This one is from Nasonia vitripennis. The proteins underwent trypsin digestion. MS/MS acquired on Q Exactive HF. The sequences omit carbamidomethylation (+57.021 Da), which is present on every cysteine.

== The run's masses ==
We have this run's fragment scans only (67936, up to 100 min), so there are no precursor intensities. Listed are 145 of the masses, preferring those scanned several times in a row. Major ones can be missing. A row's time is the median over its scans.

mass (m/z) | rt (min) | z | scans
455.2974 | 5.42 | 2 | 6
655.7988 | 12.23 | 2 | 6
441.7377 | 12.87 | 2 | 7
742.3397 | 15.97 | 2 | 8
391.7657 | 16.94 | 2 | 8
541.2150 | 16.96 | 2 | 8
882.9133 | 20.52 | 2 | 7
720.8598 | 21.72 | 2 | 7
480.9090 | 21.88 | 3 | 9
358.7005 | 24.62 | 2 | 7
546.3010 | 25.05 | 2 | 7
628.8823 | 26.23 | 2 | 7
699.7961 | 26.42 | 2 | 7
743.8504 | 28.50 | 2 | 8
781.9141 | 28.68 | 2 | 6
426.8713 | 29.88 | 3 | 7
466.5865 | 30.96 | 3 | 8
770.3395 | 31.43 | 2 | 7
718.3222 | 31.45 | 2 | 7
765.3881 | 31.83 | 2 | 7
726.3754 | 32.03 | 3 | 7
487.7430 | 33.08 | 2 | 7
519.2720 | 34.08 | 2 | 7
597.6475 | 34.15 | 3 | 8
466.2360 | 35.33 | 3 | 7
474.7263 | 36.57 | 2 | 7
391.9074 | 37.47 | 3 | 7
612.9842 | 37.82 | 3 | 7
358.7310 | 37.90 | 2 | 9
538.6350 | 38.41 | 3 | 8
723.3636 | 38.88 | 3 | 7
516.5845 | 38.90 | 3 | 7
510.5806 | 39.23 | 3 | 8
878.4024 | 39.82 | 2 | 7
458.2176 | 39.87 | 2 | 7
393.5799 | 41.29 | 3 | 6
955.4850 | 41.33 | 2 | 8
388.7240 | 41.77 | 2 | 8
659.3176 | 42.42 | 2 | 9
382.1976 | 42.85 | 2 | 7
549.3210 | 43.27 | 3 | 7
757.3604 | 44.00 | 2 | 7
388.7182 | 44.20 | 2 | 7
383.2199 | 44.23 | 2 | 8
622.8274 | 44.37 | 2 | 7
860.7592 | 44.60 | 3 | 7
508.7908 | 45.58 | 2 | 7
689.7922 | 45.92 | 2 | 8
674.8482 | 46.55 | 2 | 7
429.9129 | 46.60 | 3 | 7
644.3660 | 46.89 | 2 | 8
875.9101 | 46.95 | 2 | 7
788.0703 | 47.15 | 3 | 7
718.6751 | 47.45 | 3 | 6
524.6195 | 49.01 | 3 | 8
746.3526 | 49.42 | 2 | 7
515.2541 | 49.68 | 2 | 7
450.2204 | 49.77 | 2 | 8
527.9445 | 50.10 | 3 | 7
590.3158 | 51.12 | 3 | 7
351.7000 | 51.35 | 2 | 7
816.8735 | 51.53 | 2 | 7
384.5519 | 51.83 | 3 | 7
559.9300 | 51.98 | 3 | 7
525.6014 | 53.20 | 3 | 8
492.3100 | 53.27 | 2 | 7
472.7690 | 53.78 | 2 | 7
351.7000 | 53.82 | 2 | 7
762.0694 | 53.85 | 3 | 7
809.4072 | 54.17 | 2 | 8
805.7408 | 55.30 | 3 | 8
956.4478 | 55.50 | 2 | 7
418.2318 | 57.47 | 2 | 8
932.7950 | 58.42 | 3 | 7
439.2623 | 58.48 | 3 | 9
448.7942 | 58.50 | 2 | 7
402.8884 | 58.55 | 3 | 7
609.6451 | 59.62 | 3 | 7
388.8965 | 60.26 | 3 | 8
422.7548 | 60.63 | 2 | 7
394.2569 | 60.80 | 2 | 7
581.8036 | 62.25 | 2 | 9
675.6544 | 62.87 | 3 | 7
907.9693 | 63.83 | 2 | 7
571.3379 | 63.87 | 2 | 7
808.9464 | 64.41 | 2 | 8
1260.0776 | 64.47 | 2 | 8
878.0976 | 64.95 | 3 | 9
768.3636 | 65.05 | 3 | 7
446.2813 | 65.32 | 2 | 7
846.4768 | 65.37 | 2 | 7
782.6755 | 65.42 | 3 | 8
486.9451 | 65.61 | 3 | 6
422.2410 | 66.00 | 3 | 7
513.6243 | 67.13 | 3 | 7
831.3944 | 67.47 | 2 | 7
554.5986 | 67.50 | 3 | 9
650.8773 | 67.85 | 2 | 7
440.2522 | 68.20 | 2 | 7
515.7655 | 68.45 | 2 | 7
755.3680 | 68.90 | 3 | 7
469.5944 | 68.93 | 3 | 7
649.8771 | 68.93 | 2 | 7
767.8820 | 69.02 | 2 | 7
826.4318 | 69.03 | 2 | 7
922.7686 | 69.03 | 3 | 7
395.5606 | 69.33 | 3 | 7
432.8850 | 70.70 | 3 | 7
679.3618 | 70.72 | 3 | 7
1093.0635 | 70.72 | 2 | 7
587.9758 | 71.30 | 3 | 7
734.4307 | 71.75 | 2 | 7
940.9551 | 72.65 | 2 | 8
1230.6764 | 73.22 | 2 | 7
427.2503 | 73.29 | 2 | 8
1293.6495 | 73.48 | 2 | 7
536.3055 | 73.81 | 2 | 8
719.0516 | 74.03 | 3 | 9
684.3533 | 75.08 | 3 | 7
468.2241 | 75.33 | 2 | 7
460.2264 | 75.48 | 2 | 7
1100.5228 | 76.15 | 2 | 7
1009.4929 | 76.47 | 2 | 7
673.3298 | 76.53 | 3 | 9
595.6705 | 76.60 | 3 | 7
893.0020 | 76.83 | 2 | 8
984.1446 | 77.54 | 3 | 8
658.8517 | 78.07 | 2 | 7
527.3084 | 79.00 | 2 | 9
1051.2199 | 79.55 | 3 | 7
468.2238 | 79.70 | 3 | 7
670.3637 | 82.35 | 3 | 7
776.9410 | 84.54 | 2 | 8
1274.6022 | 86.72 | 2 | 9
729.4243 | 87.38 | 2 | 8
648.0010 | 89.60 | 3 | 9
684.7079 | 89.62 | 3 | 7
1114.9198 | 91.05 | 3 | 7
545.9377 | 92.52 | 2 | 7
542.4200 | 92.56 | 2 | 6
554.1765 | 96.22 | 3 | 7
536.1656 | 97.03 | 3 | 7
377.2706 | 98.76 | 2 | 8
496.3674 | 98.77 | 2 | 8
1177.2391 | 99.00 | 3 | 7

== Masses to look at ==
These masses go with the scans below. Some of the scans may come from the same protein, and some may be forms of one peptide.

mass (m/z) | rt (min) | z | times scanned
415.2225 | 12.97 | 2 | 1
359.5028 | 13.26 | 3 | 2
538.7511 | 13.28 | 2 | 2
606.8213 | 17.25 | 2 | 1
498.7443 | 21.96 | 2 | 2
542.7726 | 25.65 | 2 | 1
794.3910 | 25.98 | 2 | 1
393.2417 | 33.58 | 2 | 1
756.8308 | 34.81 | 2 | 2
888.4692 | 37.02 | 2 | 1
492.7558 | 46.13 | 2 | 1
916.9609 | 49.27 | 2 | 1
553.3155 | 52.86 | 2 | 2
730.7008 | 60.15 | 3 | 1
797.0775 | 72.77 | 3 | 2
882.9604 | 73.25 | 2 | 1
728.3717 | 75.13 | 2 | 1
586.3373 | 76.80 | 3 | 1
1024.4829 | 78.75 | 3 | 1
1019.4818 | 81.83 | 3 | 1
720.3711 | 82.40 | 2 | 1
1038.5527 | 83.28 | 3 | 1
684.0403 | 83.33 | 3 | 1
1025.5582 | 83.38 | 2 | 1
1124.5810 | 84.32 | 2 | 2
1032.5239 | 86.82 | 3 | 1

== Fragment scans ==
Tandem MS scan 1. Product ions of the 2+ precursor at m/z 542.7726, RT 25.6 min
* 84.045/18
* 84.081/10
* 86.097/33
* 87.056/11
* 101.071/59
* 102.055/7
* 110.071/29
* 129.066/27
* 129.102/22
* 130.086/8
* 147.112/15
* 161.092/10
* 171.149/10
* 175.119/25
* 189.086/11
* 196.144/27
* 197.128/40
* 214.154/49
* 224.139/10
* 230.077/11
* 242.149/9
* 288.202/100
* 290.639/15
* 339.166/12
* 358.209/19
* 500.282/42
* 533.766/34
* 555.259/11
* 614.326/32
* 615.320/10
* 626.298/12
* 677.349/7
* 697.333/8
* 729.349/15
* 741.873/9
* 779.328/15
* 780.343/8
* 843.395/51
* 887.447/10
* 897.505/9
What each peak is: 175.119 -> y_1; 288.202 -> y_2; 500.282 -> y_4; 614.326 -> y_5; 729.349 -> y_6; 843.395 -> y_7; 242.149 -> b_2; 224.139 -> b_2-H2O; 339.166 -> b_3-NH3; 779.328 -> b_7-H2O; 101.071 -> a_1; 214.154 -> a_2; 533.766 -> precursor-H2O++; 230.077 -> internal ND; 84.045 -> Q-NH3 immonium; 86.097 -> L/I immonium; 87.056 -> N immonium
Peptide matches: {"QINDNPDLR": "almost certain, 99%"}
Source protein: Soluble NSF attachment protein (A0A7M7QDW3)

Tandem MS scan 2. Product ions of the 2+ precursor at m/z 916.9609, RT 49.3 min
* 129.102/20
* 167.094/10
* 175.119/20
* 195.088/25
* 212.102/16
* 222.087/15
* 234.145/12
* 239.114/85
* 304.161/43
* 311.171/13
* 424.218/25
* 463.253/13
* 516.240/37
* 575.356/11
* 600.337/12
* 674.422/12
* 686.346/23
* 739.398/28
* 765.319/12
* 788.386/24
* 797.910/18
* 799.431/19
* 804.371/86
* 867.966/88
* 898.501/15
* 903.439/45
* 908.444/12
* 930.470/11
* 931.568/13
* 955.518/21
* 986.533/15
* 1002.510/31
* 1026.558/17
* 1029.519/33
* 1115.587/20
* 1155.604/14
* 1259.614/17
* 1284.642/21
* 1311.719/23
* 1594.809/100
What each peak is: 175.119 -> y_1; 304.161 -> y_2; 516.240 -> y_4; 686.346 -> y_6; 799.431 -> y_7; 898.501 -> y_8; 955.518 -> y_9; 1026.558 -> y_10; 1155.604 -> y_11; 1284.642 -> y_12; 1594.809 -> y_15; 797.910 -> y_15++; 239.114 -> b_2; 908.444 -> precursor-NH3++; 212.102 -> internal PN; 311.171 -> internal PNV
Peptide matches: {"THPNVEEAGVIGIPDER": "almost certain, 99%"}
Source protein: Luciferin 4-monooxygenase (A0A7M7IRQ6)

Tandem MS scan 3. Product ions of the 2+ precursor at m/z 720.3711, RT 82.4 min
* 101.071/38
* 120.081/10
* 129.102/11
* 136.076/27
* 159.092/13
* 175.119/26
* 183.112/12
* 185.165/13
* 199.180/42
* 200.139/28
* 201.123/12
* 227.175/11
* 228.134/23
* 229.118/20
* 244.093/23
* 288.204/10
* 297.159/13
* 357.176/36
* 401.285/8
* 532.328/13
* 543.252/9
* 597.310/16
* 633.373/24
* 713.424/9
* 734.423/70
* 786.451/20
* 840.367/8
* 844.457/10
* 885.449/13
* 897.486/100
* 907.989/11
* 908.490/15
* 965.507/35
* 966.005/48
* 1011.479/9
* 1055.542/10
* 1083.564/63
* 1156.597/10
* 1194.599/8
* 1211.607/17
What each peak is: 175.119 -> y_1; 288.204 -> y_2; 401.285 -> y_3; 532.328 -> y_4; 633.373 -> y_5; 734.423 -> y_6; 897.486 -> y_7; 1083.564 -> y_8; 229.118 -> b_2; 357.176 -> b_3; 543.252 -> b_4; 1194.599 -> y_9-NH3; 597.310 -> y_9-H2O++; 201.123 -> a_2; 199.180 -> internal LL-CO; 227.175 -> internal LL; 244.093 -> internal DQ; 101.071 -> Q immonium; 136.076 -> Y immonium; 159.092 -> W immonium
Peptide matches: {"LDQWYTTMLLR": "almost certain, 99%"}
Source protein: Soluble NSF attachment protein (A0A7M7QDW3)

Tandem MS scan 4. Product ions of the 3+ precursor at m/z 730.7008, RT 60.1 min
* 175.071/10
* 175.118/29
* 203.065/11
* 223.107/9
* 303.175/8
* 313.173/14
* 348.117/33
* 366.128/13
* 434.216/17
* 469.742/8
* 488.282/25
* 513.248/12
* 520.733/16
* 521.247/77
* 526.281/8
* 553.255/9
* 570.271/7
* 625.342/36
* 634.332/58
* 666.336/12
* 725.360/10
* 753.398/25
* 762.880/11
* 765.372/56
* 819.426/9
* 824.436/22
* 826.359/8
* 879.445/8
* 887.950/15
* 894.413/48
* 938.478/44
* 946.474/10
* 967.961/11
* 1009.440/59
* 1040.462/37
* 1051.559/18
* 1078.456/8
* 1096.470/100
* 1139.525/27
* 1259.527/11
What each peak is: 175.118 -> y_1; 488.282 -> y_4; 625.342 -> y_5; 313.173 -> y_5++; 753.398 -> y_6; 824.436 -> y_7; 938.478 -> y_8; 469.742 -> y_8++; 1051.559 -> y_9; 526.281 -> y_9++; 762.880 -> y_13++; 819.426 -> y_14++; 887.950 -> y_15++; 967.961 -> y_16++; 553.255 -> b_5; 666.336 -> b_6; 826.359 -> b_7; 1040.462 -> b_9; 520.733 -> b_9++; 1139.525 -> b_10; 570.271 -> b_10++; 879.445 -> y_15-NH3++
Peptide matches: {"AALCHLCVDVLNAQHAIER": "almost certain, 99%"}
Source protein: Soluble NSF attachment protein (A0A7M7QDW3)

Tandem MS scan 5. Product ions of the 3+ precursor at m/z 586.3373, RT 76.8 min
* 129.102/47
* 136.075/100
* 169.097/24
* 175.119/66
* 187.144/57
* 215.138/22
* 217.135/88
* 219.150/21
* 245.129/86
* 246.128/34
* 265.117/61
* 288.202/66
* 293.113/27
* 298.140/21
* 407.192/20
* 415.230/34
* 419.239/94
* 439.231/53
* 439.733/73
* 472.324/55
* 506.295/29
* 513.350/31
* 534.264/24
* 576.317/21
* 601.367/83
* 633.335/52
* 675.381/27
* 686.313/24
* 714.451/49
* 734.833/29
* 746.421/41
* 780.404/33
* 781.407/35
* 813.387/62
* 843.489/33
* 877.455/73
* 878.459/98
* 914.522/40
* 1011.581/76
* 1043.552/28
What each peak is: 175.119 -> y_1; 288.202 -> y_2; 472.324 -> y_4; 601.367 -> y_5; 714.451 -> y_6; 843.489 -> y_7; 1011.581 -> y_9; 506.295 -> y_9++; 576.317 -> b_5; 675.381 -> b_6; 746.421 -> b_7; 1043.552 -> b_10; 298.140 -> internal PAE; 136.075 -> Y immonium
Peptide matches: {"VKGYQVAPAELEALLR": "almost certain, 99%"}
Source protein: Luciferin 4-monooxygenase (A0A7M7IRQ6)

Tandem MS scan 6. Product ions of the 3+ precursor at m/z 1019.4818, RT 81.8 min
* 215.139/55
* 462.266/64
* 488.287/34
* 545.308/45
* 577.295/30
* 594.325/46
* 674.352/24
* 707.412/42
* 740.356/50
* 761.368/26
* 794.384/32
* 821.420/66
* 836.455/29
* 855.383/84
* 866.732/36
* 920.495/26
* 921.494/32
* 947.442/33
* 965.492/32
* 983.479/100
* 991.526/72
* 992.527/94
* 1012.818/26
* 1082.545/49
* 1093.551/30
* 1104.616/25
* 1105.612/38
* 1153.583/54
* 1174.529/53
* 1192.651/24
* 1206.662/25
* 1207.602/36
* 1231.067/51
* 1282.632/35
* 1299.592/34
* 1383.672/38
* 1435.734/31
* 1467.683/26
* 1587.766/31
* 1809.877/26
What each peak is: 462.266 -> y_4; 577.295 -> y_5; 740.356 -> y_6; 855.383 -> y_7; 983.479 -> y_8; 1082.545 -> y_9; 1153.583 -> y_10; 1282.632 -> y_11; 1383.672 -> y_12; 1587.766 -> y_14; 794.384 -> y_14++; 1174.529 -> y_20++; 1231.067 -> y_21++; 1299.592 -> y_22++; 947.442 -> y_24+++; 215.139 -> b_2; 594.325 -> b_5; 707.412 -> b_6; 836.455 -> b_7; 965.492 -> b_8; 1093.551 -> b_9; 1207.602 -> b_10; 1467.683 -> b_12; 1012.818 -> precursor-H2O+++
Peptide matches: {"TLIEHLEEQNMEGFTEAVKDYDSISR with an M+2 precursor": "almost certain, 99%"}
Source protein: Soluble NSF attachment protein (A0A7M7QDW3)

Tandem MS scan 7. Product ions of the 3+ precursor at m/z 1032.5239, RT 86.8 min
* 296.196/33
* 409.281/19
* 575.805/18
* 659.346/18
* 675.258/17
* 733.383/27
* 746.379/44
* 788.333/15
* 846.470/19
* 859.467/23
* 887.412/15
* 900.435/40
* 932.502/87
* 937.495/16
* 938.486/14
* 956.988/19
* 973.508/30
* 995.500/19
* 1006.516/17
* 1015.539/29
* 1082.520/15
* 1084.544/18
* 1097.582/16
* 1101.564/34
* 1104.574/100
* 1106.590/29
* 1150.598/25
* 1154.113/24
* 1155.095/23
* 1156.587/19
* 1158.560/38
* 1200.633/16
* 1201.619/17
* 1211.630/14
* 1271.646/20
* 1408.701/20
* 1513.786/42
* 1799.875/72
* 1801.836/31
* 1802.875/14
What each peak is: 938.486 -> y_8; 995.500 -> y_9; 1158.560 -> y_10; 1271.646 -> y_11; 1408.701 -> y_12; 1799.875 -> y_15; 900.435 -> y_15++; 956.988 -> y_16++; 1006.516 -> y_17++; 1104.574 -> y_19++; 1154.113 -> y_20++; 675.258 -> b_7; 788.333 -> b_8; 887.412 -> b_9; 296.196 -> internal VPV; 409.281 -> internal IVPV
Peptide matches: {"ADGSSQEIVPVVLPMYHIYGMSTIMLSR with an M+1 precursor": "highly likely, 90%"}
Source protein: Luciferin 4-monooxygenase (A0A7M7IRQ6)

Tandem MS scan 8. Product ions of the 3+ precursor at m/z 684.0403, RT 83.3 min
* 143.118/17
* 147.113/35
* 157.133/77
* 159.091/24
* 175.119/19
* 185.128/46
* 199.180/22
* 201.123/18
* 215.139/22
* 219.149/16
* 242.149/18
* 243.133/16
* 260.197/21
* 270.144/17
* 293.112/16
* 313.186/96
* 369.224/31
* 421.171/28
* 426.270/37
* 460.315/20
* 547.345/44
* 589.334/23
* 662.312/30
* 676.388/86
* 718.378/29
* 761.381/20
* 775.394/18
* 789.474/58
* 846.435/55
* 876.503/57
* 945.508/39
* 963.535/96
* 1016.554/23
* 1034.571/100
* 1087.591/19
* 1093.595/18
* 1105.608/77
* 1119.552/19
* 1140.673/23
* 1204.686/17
What each peak is: 147.113 -> y_1; 260.197 -> y_2; 460.315 -> y_4; 547.345 -> y_5; 676.388 -> y_6; 789.474 -> y_7; 876.503 -> y_8; 963.535 -> y_9; 1034.571 -> y_10; 1105.608 -> y_11; 1204.686 -> y_12; 185.128 -> b_2; 313.186 -> b_3; 426.270 -> b_4; 589.334 -> b_5; 718.378 -> b_6; 846.435 -> b_7; 945.508 -> b_8; 157.133 -> a_2; 201.123 -> internal SL; 215.139 -> internal LE-CO; 242.149 -> internal IQ; 243.133 -> internal LE; 293.112 -> internal YE; 421.171 -> internal YEQ
Peptide matches: {"AIQIYEQVAASSLESSLLK": "almost certain, 99%"}
Source protein: Soluble NSF attachment protein (A0A7M7QDW3)

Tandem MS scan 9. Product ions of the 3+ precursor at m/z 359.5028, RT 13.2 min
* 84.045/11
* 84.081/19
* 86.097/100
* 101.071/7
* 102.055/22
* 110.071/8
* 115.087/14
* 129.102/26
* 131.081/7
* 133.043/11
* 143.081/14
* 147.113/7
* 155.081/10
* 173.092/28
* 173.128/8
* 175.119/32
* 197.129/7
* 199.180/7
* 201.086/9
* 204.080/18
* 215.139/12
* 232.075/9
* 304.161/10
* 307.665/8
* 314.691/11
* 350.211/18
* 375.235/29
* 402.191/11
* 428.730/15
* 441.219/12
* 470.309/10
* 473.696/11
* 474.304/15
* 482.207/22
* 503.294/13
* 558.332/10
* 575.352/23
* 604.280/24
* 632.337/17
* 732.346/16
What each peak is: 175.119 -> y_1; 304.161 -> y_2; 441.219 -> y_3; 604.280 -> y_4; 732.346 -> y_5; 402.191 -> y_6++; 482.207 -> y_7++; 473.696 -> y_7-NH3++; 84.045 -> E-H2O immonium; 86.097 -> L/I immonium; 101.071 -> Q immonium; 102.055 -> E immonium; 110.071 -> H immonium; 133.043 -> C(cam) immonium
Peptide matches: {"ICAQYHER": "almost certain, 99%"}
Source protein: Troponin I (A0A7M7LRR9)

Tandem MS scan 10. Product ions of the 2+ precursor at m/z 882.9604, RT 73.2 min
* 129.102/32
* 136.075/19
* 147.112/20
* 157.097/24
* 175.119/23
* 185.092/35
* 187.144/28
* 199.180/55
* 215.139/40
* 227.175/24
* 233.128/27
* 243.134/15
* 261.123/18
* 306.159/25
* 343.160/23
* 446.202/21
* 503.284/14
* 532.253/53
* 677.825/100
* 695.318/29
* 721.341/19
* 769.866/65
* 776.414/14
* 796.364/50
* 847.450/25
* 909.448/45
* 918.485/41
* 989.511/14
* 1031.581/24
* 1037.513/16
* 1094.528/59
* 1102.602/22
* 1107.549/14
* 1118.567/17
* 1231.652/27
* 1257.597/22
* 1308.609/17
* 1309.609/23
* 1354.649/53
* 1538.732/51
What each peak is: 175.119 -> y_1; 306.159 -> y_2; 532.253 -> y_4; 695.318 -> y_5; 796.364 -> y_6; 909.448 -> y_7; 1037.513 -> y_8; 1094.528 -> y_9; 1257.597 -> y_10; 1354.649 -> y_11; 677.825 -> y_11++; 721.341 -> y_12++; 1538.732 -> y_13; 769.866 -> y_13++; 227.175 -> b_2; 199.180 -> a_2; 157.097 -> internal PS-CO; 185.092 -> internal PS; 187.144 -> internal LT-CO; 215.139 -> internal LT; 233.128 -> internal PY-CO; 261.123 -> internal PY; 446.202 -> internal PYGQ; 136.075 -> Y immonium
Peptide matches: {"IIPSPYGQLTYPEMR": "highly likely, 90%"}
Source protein: Luciferin 4-monooxygenase (A0A7M7IRQ6)

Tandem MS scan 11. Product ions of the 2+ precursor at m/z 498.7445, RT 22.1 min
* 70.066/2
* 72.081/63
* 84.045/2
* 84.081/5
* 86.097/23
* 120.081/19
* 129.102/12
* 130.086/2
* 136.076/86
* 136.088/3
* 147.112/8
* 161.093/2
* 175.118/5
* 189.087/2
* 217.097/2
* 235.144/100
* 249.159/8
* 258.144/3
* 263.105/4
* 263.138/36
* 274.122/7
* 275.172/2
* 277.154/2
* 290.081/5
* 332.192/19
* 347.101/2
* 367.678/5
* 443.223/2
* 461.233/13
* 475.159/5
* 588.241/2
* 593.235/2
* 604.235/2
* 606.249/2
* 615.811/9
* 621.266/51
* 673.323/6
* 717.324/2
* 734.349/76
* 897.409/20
What each peak is: 147.112 -> y_1; 275.172 -> y_2; 332.192 -> y_3; 461.233 -> y_4; 621.266 -> y_5; 734.349 -> y_6; 367.678 -> y_6++; 897.409 -> y_7; 263.138 -> b_2; 129.102 -> y_1-H2O; 130.086 -> y_1-NH3; 258.144 -> y_2-NH3; 443.223 -> y_4-H2O; 604.235 -> y_5-NH3; 717.324 -> y_6-NH3; 235.144 -> a_2; 249.159 -> internal YI-CO; 274.122 -> internal IC; 277.154 -> internal YI; 290.081 -> internal CE; 347.101 -> internal CEG; 475.159 -> internal CEGQ; 72.081 -> V immonium; 84.045 -> E-H2O immonium; 84.081 -> K-NH3 immonium; 86.097 -> L/I immonium; 136.076 -> Y immonium
Peptide matches: {"VYICEGQK": "almost certain, 99%"}
Source protein: Troponin I (A0A7M7LRR9)

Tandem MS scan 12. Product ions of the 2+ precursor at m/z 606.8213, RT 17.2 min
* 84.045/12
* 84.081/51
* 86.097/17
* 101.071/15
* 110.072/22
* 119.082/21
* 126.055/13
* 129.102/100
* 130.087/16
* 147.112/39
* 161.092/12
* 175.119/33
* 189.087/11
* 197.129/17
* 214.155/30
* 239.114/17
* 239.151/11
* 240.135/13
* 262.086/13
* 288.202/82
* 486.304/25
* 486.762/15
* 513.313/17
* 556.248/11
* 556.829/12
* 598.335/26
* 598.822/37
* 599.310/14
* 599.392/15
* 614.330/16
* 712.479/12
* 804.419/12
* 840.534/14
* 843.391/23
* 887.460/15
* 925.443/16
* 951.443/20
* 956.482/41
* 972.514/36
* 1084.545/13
Compared with scan 1, this peptide measures about 128.10 Da heavier. Shared peaks include scan 1's y_1, y_2, y_5 and y_7.
What each peak is: 175.119 -> y_1; 288.202 -> y_2; 614.330 -> y_5; 843.391 -> y_7; 956.482 -> y_8; 1084.545 -> y_9; 599.310 -> b_5; 925.443 -> b_8; 239.151 -> b_2-H2O; 240.135 -> b_2-NH3; 84.045 -> Q-NH3 immonium; 84.081 -> K-NH3 immonium; 86.097 -> L/I immonium; 101.071 -> Q immonium
Peptide matches: {"KQINDNPDLR": "almost certain, 99%"}
Source protein: Soluble NSF attachment protein (A0A7M7QDW3)

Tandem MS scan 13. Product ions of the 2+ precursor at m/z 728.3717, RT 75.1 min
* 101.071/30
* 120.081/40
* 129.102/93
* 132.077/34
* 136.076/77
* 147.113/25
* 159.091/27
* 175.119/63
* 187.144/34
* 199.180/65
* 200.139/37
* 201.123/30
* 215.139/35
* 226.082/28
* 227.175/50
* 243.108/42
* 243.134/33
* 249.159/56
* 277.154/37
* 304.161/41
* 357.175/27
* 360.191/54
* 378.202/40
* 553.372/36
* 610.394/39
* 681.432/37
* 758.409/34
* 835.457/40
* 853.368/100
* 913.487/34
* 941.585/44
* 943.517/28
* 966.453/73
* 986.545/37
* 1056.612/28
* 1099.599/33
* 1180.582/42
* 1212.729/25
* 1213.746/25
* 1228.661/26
Compared with scan 3, the neutral mass is about 16.00 Da heavier. The peaks in common include that scan's b_3 and y_1. Moved by the same mass: scan 3's y_7 to 913.487.
What each peak is: 175.119 -> y_1; 913.487 -> y_7; 357.175 -> b_3; 201.123 -> a_2; 101.071 -> Q immonium; 136.076 -> Y immonium; 159.091 -> W immonium
Peptide matches: {"LDQWYTTM(ox)LLR": "highly likely, 90%"}
Source protein: Soluble NSF attachment protein (A0A7M7QDW3)
Probable co-eluting peptide: NQGTIFLAGPPLVK/2 at m/z 727.92, with 147.113 -> y_1; 243.108 -> b_2; 553.372 -> y_5; 610.394 -> y_6; 681.432 -> y_7; 941.585 -> y_9; 1212.729 -> y_12

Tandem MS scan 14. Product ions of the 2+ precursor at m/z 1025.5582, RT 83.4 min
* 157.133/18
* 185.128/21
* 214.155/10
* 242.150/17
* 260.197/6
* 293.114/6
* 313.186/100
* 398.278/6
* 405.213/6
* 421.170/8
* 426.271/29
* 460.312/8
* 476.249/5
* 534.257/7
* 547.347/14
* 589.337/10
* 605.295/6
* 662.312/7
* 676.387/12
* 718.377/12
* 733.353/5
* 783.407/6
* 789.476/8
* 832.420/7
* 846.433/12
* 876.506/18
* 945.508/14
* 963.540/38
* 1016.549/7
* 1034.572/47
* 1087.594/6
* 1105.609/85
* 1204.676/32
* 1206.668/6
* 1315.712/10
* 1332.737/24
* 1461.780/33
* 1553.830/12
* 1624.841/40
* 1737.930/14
The same neutral mass as scan 8, at another charge and at about the same time. Recurring here: scan 8's y_5, y_6, y_7, y_8, y_9, y_10, y_11 and y_12.
What each peak is: 260.197 -> y_2; 460.312 -> y_4; 547.347 -> y_5; 676.387 -> y_6; 789.476 -> y_7; 876.506 -> y_8; 963.540 -> y_9; 1034.572 -> y_10; 1105.609 -> y_11; 1204.676 -> y_12; 1332.737 -> y_13; 1461.780 -> y_14; 1624.841 -> y_15; 1737.930 -> y_16; 185.128 -> b_2; 313.186 -> b_3; 426.271 -> b_4; 589.337 -> b_5; 718.377 -> b_6; 846.433 -> b_7; 945.508 -> b_8; 1016.549 -> b_9; 1315.712 -> y_13-NH3; 157.133 -> a_2; 398.278 -> a_4; 214.155 -> internal IQ-CO; 242.150 -> internal IQ; 293.114 -> internal YE; 405.213 -> internal QIY; 421.170 -> internal YEQ; 534.257 -> internal QIYE
Peptide matches: {"AIQIYEQVAASSLESSLLK": "almost certain, 99%"}
Source protein: Soluble NSF attachment protein (A0A7M7QDW3)

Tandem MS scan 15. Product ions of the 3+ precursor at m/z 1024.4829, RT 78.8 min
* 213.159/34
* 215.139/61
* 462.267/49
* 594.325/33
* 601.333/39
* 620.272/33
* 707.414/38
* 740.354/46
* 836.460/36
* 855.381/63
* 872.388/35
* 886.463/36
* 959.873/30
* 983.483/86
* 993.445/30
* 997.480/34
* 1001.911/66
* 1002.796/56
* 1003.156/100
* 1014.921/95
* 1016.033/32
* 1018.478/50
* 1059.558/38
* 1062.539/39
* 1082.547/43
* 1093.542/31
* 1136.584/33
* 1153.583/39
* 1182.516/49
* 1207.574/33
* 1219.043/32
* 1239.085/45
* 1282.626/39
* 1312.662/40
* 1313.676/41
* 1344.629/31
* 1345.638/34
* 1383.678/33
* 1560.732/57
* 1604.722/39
What each peak is: 462.267 -> y_4; 740.354 -> y_6; 855.381 -> y_7; 983.483 -> y_8; 1082.547 -> y_9; 1153.583 -> y_10; 1282.626 -> y_11; 1383.678 -> y_12; 1182.516 -> y_20++; 215.139 -> b_2; 594.325 -> b_5; 707.414 -> b_6; 836.460 -> b_7; 1093.542 -> b_9; 1207.574 -> b_10; 1018.478 -> precursor-NH3+++
Peptide matches: {"TLIEHLEEQNM(ox)EGFTEAVKDYDSISR with an M+1 precursor": "almost certain, 99%"}
Source protein: Soluble NSF attachment protein (A0A7M7QDW3)

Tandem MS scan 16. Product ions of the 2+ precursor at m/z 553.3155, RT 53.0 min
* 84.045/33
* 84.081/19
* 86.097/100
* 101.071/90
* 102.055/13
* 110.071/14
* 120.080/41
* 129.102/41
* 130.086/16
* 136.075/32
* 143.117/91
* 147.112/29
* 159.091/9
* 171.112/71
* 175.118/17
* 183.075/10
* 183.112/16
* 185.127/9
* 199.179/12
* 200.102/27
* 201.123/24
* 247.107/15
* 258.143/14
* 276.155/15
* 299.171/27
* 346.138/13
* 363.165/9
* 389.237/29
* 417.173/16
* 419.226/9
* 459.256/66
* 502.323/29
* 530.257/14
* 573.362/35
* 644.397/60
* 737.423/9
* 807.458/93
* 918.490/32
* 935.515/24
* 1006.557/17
What each peak is: 147.112 -> y_1; 276.155 -> y_2; 389.237 -> y_3; 502.323 -> y_4; 573.362 -> y_5; 644.397 -> y_6; 807.458 -> y_7; 935.515 -> y_8; 1006.557 -> y_9; 171.112 -> b_2; 299.171 -> b_3; 129.102 -> y_1-H2O; 130.086 -> y_1-NH3; 258.143 -> y_2-H2O; 918.490 -> y_8-NH3; 459.256 -> y_8-H2O++; 143.117 -> a_2; 185.127 -> internal AL; 200.102 -> internal AQ; 363.165 -> internal AQY; 419.226 -> internal YAAL; 84.045 -> E-H2O immonium; 84.081 -> K-NH3 immonium; 86.097 -> L/I immonium; 101.071 -> Q immonium; 102.055 -> E immonium; 136.075 -> Y immonium
Peptide matches: {"VAQYAALLEK": "almost certain, 99%"}
Source protein: Soluble NSF attachment protein (A0A7M7QDW3)

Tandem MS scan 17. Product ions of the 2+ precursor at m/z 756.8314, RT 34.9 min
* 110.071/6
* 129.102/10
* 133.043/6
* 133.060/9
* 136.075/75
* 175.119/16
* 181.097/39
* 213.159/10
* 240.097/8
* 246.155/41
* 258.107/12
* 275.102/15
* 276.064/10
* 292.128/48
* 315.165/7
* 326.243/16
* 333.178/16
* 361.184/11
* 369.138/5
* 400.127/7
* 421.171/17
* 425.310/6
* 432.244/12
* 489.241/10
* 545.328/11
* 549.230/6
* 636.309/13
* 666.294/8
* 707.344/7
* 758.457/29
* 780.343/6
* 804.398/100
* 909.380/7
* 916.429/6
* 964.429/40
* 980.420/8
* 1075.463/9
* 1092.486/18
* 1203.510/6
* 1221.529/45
What each peak is: 175.119 -> y_1; 246.155 -> y_2; 361.184 -> y_3; 489.241 -> y_4; 636.309 -> y_5; 707.344 -> y_6; 804.398 -> y_7; 964.429 -> y_8; 1092.486 -> y_9; 1221.529 -> y_10; 292.128 -> b_2; 421.171 -> b_3; 549.230 -> b_4; 1075.463 -> y_9-NH3; 1203.510 -> y_10-H2O; 666.294 -> y_11-H2O++; 275.102 -> b_2-NH3; 240.097 -> internal QE-H2O; 258.107 -> internal QE; 133.043 -> C(cam) immonium; 136.075 -> Y immonium
Peptide matches: {"YQEQCPAFQDAR": "almost certain, 99%"}
Source protein: Soluble NSF attachment protein (A0A7M7QDW3)

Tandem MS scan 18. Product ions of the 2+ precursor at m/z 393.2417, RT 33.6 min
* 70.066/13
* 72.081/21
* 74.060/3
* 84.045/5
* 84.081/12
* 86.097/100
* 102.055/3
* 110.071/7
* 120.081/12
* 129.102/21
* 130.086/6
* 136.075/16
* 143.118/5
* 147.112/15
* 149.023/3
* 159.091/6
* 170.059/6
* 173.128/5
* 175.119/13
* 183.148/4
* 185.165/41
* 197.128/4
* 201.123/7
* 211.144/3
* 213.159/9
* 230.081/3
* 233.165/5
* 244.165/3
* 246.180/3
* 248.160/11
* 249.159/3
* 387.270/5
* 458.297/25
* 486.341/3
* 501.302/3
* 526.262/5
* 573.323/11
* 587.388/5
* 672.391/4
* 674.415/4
What each peak is: 147.112 -> y_1; 248.160 -> y_2; 458.297 -> y_4; 573.323 -> y_5; 672.391 -> y_6; 213.159 -> b_2; 129.102 -> y_1-H2O; 130.086 -> y_1-NH3; 185.165 -> a_2; 183.148 -> internal PI-CO; 211.144 -> internal PI; 70.066 -> P immonium; 72.081 -> V immonium; 74.060 -> T immonium; 84.081 -> K-NH3 immonium; 86.097 -> L/I immonium
Peptide matches: {"LVDPITK": "almost certain, 99%"}
Source protein: Luciferin 4-monooxygenase (A0A7M7IRQ6)

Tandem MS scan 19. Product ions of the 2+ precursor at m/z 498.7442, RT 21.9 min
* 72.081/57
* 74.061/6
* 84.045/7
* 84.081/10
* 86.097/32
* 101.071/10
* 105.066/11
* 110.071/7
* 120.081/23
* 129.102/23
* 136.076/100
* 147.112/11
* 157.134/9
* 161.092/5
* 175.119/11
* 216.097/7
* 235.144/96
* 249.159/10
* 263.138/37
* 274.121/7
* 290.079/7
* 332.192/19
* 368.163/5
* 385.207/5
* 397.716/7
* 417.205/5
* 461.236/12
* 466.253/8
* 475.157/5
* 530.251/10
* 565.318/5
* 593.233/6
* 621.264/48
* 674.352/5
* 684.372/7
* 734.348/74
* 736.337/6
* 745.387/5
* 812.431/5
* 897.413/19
Same precursor as scan 11 and at about the same time. Shared peaks include scan 11's b_2, y_1, y_3, y_4, y_5, y_6 and y_7.
What each peak is: 147.112 -> y_1; 332.192 -> y_3; 461.236 -> y_4; 621.264 -> y_5; 734.348 -> y_6; 897.413 -> y_7; 263.138 -> b_2; 129.102 -> y_1-H2O; 235.144 -> a_2; 274.121 -> internal IC; 290.079 -> internal CE; 475.157 -> internal CEGQ; 72.081 -> V immonium; 84.045 -> E-H2O immonium; 84.081 -> K-NH3 immonium; 86.097 -> L/I immonium; 101.071 -> Q immonium; 136.076 -> Y immonium
Peptide matches: {"VYICEGQK": "almost certain, 99%"}
Source protein: Troponin I (A0A7M7LRR9)

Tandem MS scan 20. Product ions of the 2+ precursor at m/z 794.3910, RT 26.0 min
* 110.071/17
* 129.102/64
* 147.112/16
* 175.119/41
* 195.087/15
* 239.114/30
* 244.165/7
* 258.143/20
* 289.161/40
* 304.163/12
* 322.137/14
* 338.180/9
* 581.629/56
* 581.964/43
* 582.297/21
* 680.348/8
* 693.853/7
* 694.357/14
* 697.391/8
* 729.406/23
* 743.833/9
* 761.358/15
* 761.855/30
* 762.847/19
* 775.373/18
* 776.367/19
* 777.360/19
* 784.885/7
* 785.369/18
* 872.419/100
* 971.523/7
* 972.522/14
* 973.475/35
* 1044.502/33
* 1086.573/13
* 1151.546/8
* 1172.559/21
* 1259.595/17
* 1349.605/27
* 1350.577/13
What each peak is: 175.119 -> y_1; 775.373 -> y_9; 872.419 -> y_10; 973.475 -> y_11; 1044.502 -> y_12; 1172.559 -> y_14; 1259.595 -> y_15; 258.143 -> b_3; 785.369 -> precursor-H2O++
Peptide matches: {"SGLASGAATPGGPSSSGAR": "highly likely, 90%"}
Source protein: GABA-gated ion channel (LCCH3, D3UAF7)

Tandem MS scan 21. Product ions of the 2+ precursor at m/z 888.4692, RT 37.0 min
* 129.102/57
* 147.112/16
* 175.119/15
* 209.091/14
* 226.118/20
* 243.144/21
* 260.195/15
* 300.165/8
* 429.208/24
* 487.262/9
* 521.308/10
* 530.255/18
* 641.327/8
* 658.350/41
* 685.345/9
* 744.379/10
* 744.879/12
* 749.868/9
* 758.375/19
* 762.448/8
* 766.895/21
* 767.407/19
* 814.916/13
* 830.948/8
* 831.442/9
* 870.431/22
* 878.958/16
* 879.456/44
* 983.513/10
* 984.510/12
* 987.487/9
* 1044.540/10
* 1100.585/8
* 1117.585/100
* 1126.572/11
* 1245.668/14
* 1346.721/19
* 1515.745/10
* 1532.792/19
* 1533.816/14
What each peak is: 147.112 -> y_1; 260.195 -> y_2; 521.308 -> y_4; 762.448 -> y_6; 1117.585 -> y_9; 1245.668 -> y_10; 1346.721 -> y_11; 1532.792 -> y_13; 766.895 -> y_13++; 830.948 -> y_14++; 243.144 -> b_2; 300.165 -> b_3; 429.208 -> b_4; 530.255 -> b_5; 658.350 -> b_6; 1126.572 -> b_10; 1515.745 -> b_13; 758.375 -> b_13++; 814.916 -> b_14++; 129.102 -> y_1-H2O; 226.118 -> b_2-NH3; 641.327 -> b_6-NH3; 749.868 -> b_13-NH3++; 878.958 -> precursor-H2O++; 879.456 -> precursor-NH3++; 831.442 -> y_14++ isotope
Peptide matches: {"NKGETKPEEIQNFIK with an M+1 precursor": "almost certain, 99%"}
Source protein: Luciferin 4-monooxygenase (A0A7M7IRQ6)

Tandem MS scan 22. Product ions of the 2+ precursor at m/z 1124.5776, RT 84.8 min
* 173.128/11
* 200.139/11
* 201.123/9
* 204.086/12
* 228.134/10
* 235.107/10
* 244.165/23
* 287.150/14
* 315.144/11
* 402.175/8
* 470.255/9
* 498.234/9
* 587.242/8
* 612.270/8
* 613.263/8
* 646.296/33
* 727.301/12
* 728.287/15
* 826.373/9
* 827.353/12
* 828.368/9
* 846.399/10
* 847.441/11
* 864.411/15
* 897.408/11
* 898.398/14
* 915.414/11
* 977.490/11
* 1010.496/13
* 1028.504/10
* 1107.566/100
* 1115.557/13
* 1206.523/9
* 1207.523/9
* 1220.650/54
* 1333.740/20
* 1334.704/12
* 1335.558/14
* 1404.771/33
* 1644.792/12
What each peak is: 244.165 -> y_2; 847.441 -> y_9; 1107.566 -> y_11; 1220.650 -> y_12; 1333.740 -> y_13; 1404.771 -> y_14; 315.144 -> b_2; 402.175 -> b_3; 915.414 -> b_8; 1028.504 -> b_9; 498.234 -> b_4-NH3; 612.270 -> b_5-H2O; 613.263 -> b_5-NH3; 727.301 -> b_6-H2O; 728.287 -> b_6-NH3; 826.373 -> b_7-H2O; 827.353 -> b_7-NH3; 897.408 -> b_8-H2O; 898.398 -> b_8-NH3; 287.150 -> a_2; 173.128 -> internal SL-CO; 201.123 -> internal SL
Peptide matches: {"QWSLDDVAILPYSSGTTGLPK": "highly likely, 90%"}
Source protein: Luciferin 4-monooxygenase (A0A7M7IRQ6)

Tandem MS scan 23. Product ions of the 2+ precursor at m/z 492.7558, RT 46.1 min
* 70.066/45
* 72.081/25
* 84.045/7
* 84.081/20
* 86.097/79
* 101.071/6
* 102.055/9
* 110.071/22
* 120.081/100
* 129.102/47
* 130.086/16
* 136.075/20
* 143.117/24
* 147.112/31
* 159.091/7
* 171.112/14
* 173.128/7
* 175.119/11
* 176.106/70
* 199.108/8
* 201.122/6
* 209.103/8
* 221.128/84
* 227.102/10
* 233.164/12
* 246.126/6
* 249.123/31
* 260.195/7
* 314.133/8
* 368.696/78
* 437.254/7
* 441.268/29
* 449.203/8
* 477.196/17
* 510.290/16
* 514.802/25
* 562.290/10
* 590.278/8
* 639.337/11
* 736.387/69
What each peak is: 147.112 -> y_1; 260.195 -> y_2; 510.290 -> y_4; 639.337 -> y_5; 736.387 -> y_6; 368.696 -> y_6++; 249.123 -> b_2; 129.102 -> y_1-H2O; 130.086 -> y_1-NH3; 221.128 -> a_2; 171.112 -> internal TP-CO; 199.108 -> internal TP; 227.102 -> internal PE; 314.133 -> internal PES; 477.196 -> internal PESY; 590.278 -> internal PESYI; 70.066 -> P immonium; 84.045 -> E-H2O immonium; 84.081 -> K-NH3 immonium; 86.097 -> L/I immonium; 102.055 -> E immonium; 120.081 -> F immonium; 136.075 -> Y immonium
Peptide matches: {"FTPESYIK": "almost certain, 99%"}
Source protein: Luciferin 4-monooxygenase (A0A7M7IRQ6)

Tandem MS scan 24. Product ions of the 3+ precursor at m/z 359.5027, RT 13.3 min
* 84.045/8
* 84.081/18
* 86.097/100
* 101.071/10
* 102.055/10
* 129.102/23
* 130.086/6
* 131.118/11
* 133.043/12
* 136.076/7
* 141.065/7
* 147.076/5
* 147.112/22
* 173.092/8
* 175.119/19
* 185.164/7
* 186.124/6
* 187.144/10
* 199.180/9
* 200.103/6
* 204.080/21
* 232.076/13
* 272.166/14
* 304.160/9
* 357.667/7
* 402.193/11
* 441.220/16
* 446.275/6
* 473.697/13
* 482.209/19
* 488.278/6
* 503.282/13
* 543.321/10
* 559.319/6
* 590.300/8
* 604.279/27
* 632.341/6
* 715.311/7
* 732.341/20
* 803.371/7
Same precursor as scan 9 and at about the same time. The peaks in common include scan 9's y_1, y_2, y_3, y_4, y_5, y_6++ and y_7++.
What each peak is: 175.119 -> y_1; 304.160 -> y_2; 441.220 -> y_3; 604.279 -> y_4; 732.341 -> y_5; 803.371 -> y_6; 402.193 -> y_6++; 482.209 -> y_7++; 715.311 -> y_5-NH3; 357.667 -> y_5-H2O++; 473.697 -> y_7-NH3++; 200.103 -> internal AQ; 204.080 -> internal CA-CO; 232.076 -> internal CA; 84.045 -> E-H2O immonium; 86.097 -> L/I immonium; 101.071 -> Q immonium; 102.055 -> E immonium; 133.043 -> C(cam) immonium; 136.076 -> Y immonium
Peptide matches: {"ICAQYHER": "almost certain, 99%"}
Source protein: Troponin I (A0A7M7LRR9)

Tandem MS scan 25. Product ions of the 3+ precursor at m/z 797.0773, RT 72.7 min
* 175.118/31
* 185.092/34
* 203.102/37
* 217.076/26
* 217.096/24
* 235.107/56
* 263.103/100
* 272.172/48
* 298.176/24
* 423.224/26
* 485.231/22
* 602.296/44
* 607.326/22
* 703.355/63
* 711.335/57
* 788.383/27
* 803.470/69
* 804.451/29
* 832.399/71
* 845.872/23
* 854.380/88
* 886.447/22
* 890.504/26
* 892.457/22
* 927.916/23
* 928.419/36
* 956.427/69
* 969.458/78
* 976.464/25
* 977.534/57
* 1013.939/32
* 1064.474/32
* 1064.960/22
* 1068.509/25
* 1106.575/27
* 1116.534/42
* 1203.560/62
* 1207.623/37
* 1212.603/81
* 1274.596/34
What each peak is: 423.224 -> y_3; 803.470 -> y_7; 890.504 -> y_8; 977.534 -> y_9; 1106.575 -> y_10; 1207.623 -> y_11; 1068.509 -> b_10
Peptide matches: {"SKTQFAQGYGLTESSPVALFEK with an M+1 precursor": "highly likely, 90%"}
Source protein: Luciferin 4-monooxygenase (A0A7M7IRQ6)

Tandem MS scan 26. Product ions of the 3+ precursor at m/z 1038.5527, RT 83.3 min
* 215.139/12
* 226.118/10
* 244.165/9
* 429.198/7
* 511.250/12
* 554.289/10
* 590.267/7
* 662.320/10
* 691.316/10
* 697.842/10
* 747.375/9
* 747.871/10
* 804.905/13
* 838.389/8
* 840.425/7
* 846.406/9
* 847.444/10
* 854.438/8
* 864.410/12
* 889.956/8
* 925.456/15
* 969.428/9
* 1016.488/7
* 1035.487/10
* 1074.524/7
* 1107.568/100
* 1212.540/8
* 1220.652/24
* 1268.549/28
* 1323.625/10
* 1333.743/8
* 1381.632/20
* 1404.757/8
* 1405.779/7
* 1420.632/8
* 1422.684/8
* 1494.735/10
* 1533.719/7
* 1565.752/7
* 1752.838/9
What each peak is: 244.165 -> y_2; 847.444 -> y_9; 1107.568 -> y_11; 554.289 -> y_11++; 1220.652 -> y_12; 1333.743 -> y_13; 215.139 -> b_2; 804.905 -> b_14++; 854.438 -> b_15++; 889.956 -> b_16++
Peptide matches: {"TLAPLPDRQWSLDDVAILPYSSGTTGLPK with an M+2 precursor": "highly likely, 90%"}
Source protein: Luciferin 4-monooxygenase (A0A7M7IRQ6)

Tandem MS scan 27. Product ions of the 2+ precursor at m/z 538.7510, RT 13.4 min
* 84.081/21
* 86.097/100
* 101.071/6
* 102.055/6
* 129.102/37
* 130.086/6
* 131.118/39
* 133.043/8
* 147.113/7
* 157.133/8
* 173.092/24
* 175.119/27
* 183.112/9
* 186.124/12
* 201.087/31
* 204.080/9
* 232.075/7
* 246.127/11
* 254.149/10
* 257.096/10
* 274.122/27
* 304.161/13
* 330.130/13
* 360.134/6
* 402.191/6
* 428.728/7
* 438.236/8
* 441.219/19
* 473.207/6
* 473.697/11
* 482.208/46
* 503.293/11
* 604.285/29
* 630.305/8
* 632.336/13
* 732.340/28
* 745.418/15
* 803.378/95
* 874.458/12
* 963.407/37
The same neutral mass as scan 9, at another charge and at about the same time. Recurring here: that scan's y_1, y_2, y_3, y_4, y_5, y_6++ and y_7++.
What each peak is: 175.119 -> y_1; 304.161 -> y_2; 441.219 -> y_3; 604.285 -> y_4; 732.340 -> y_5; 803.378 -> y_6; 402.191 -> y_6++; 963.407 -> y_7; 482.208 -> y_7++; 274.122 -> b_2; 473.207 -> y_7-H2O++; 473.697 -> y_7-NH3++; 246.127 -> a_2; 204.080 -> internal CA-CO; 232.075 -> internal CA; 360.134 -> internal CAQ; 86.097 -> L/I immonium; 101.071 -> Q immonium; 102.055 -> E immonium; 133.043 -> C(cam) immonium
Peptide matches: {"ICAQYHER": "almost certain, 99%"}
Source protein: Troponin I (A0A7M7LRR9)
Probable co-eluting peptide: AEELEEAKR/2 at m/z 537.78, with 201.087 -> b_2; 330.130 -> b_3; 503.293 -> y_4; 632.336 -> y_5; 745.418 -> y_6; 874.458 -> y_7

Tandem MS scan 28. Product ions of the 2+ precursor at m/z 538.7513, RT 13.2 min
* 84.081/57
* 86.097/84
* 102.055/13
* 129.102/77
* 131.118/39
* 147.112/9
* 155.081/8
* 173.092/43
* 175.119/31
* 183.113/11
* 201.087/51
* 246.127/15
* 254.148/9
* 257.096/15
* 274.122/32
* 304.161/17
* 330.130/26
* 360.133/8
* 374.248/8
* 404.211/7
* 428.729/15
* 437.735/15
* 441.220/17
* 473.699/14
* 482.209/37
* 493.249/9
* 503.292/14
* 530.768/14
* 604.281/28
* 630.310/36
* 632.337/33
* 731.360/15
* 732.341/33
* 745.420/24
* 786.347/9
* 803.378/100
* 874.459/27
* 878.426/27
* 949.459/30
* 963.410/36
Same precursor as scan 27 and at about the same time. Shared peaks include that scan's y_1, y_2, y_3, y_4, y_5, y_6, y_7 and y_7++.
What each peak is: 175.119 -> y_1; 304.161 -> y_2; 441.220 -> y_3; 604.281 -> y_4; 732.341 -> y_5; 803.378 -> y_6; 963.410 -> y_7; 482.209 -> y_7++; 274.122 -> b_2; 786.347 -> y_6-NH3; 473.699 -> y_7-NH3++; 246.127 -> a_2; 360.133 -> internal CAQ; 86.097 -> L/I immonium; 102.055 -> E immonium
Peptide matches: {"ICAQYHER": "almost certain, 99%"}
Source protein: Troponin I (A0A7M7LRR9)
Probable co-eluting peptide: AEELEEAKR/2 at m/z 537.78, with 201.087 -> b_2; 330.130 -> b_3; 374.248 -> y_3; 503.292 -> y_4; 632.337 -> y_5; 745.420 -> y_6; 874.459 -> y_7

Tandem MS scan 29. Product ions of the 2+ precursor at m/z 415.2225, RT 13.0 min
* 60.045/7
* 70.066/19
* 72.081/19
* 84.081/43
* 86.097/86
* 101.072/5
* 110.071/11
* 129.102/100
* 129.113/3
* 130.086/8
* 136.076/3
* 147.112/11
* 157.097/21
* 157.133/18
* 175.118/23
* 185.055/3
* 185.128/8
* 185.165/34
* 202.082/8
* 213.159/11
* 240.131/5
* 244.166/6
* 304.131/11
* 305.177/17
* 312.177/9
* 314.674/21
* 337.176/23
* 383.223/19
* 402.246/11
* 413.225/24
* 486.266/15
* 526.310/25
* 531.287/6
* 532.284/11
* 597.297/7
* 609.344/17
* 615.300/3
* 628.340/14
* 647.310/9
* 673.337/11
What each peak is: 175.118 -> y_1; 312.177 -> y_2; 413.225 -> y_3; 526.310 -> y_4; 673.337 -> y_5; 337.176 -> y_5++; 157.097 -> b_2; 304.131 -> b_3; 609.344 -> y_5-CH4SO; 305.177 -> y_5-CH4SO++; 240.131 -> b_3-CH4SO; 129.102 -> a_2; 383.223 -> precursor-CH4SO++; 72.081 -> V immonium; 86.097 -> L/I immonium; 110.071 -> H immonium; 129.113 -> R immonium
Peptide matches: {"GVM(ox)LTHR": "almost certain, 99%"}
Source protein: Luciferin 4-monooxygenase (A0A7M7IRQ6)

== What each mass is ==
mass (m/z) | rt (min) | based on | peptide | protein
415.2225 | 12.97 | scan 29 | GVM(ox)LTHR | Luciferin 4-monooxygenase (A0A7M7IRQ6)
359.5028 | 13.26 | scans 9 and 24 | ICAQYHER | Troponin I (A0A7M7LRR9)
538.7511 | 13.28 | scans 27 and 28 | ICAQYHER | Troponin I (A0A7M7LRR9)
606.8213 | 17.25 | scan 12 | KQINDNPDLR | Soluble NSF attachment protein (A0A7M7QDW3)
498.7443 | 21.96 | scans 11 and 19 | VYICEGQK | Troponin I (A0A7M7LRR9)
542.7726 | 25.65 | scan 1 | QINDNPDLR | Soluble NSF attachment protein (A0A7M7QDW3)
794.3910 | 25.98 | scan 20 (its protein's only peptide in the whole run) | SGLASGAATPGGPSSSGAR | LCCH3 (rests on one peptide)
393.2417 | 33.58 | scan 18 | LVDPITK | Luciferin 4-monooxygenase (A0A7M7IRQ6)
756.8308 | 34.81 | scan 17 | YQEQCPAFQDAR | Soluble NSF attachment protein (A0A7M7QDW3)
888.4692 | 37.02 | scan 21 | NKGETKPEEIQNFIK with an M+1 precursor | Luciferin 4-monooxygenase (A0A7M7IRQ6)
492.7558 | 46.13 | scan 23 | FTPESYIK | Luciferin 4-monooxygenase (A0A7M7IRQ6)
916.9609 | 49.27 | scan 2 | THPNVEEAGVIGIPDER | Luciferin 4-monooxygenase (A0A7M7IRQ6)
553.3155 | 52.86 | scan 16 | VAQYAALLEK | Soluble NSF attachment protein (A0A7M7QDW3)
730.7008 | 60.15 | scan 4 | AALCHLCVDVLNAQHAIER | Soluble NSF attachment protein (A0A7M7QDW3)
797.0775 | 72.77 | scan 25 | SKTQFAQGYGLTESSPVALFEK with an M+1 precursor | Luciferin 4-monooxygenase (A0A7M7IRQ6)
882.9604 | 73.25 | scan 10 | IIPSPYGQLTYPEMR | Luciferin 4-monooxygenase (A0A7M7IRQ6)
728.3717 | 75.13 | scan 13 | LDQWYTTM(ox)LLR | Soluble NSF attachment protein (A0A7M7QDW3)
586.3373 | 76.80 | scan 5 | VKGYQVAPAELEALLR | Luciferin 4-monooxygenase (A0A7M7IRQ6)
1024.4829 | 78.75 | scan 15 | TLIEHLEEQNM(ox)EGFTEAVKDYDSISR with an M+1 precursor | Soluble NSF attachment protein (A0A7M7QDW3)
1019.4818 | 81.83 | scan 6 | TLIEHLEEQNMEGFTEAVKDYDSISR with an M+2 precursor | Soluble NSF attachment protein (A0A7M7QDW3)
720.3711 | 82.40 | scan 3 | LDQWYTTMLLR | Soluble NSF attachment protein (A0A7M7QDW3)
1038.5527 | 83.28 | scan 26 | TLAPLPDRQWSLDDVAILPYSSGTTGLPK with an M+2 precursor | Luciferin 4-monooxygenase (A0A7M7IRQ6)
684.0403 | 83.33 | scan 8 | AIQIYEQVAASSLESSLLK | Soluble NSF attachment protein (A0A7M7QDW3)
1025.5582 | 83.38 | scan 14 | AIQIYEQVAASSLESSLLK | Soluble NSF attachment protein (A0A7M7QDW3)
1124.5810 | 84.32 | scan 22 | QWSLDDVAILPYSSGTTGLPK | Luciferin 4-monooxygenase (A0A7M7IRQ6)
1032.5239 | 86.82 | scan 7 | ADGSSQEIVPVVLPMYHIYGMSTIMLSR with an M+1 precursor | Luciferin 4-monooxygenase (A0A7M7IRQ6)

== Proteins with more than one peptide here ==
- Scans 1, 3, 4, 6, 8, 12, 13, 14, 15, 16 and 17: 8 peptides of Soluble NSF attachment protein (A0A7M7QDW3). These scans cover residues 165-174, 178-196, 206-236, 243-279 and 282-291 of its 291 residues.
- Scans 2, 5, 7, 10, 18, 21, 22, 23, 25, 26 and 29: 11 peptides of Luciferin 4-monooxygenase (A0A7M7IRQ6). These scans cover residues 47-61, 212-247, 268-295, 308-315, 376-397, 416-422, 487-519 and 532-546 of its 583 residues.
- Scans 9, 11, 19, 24, 27 and 28: 2 peptides of Troponin I (A0A7M7LRR9). These scans cover residues 101-116 of its 204 residues.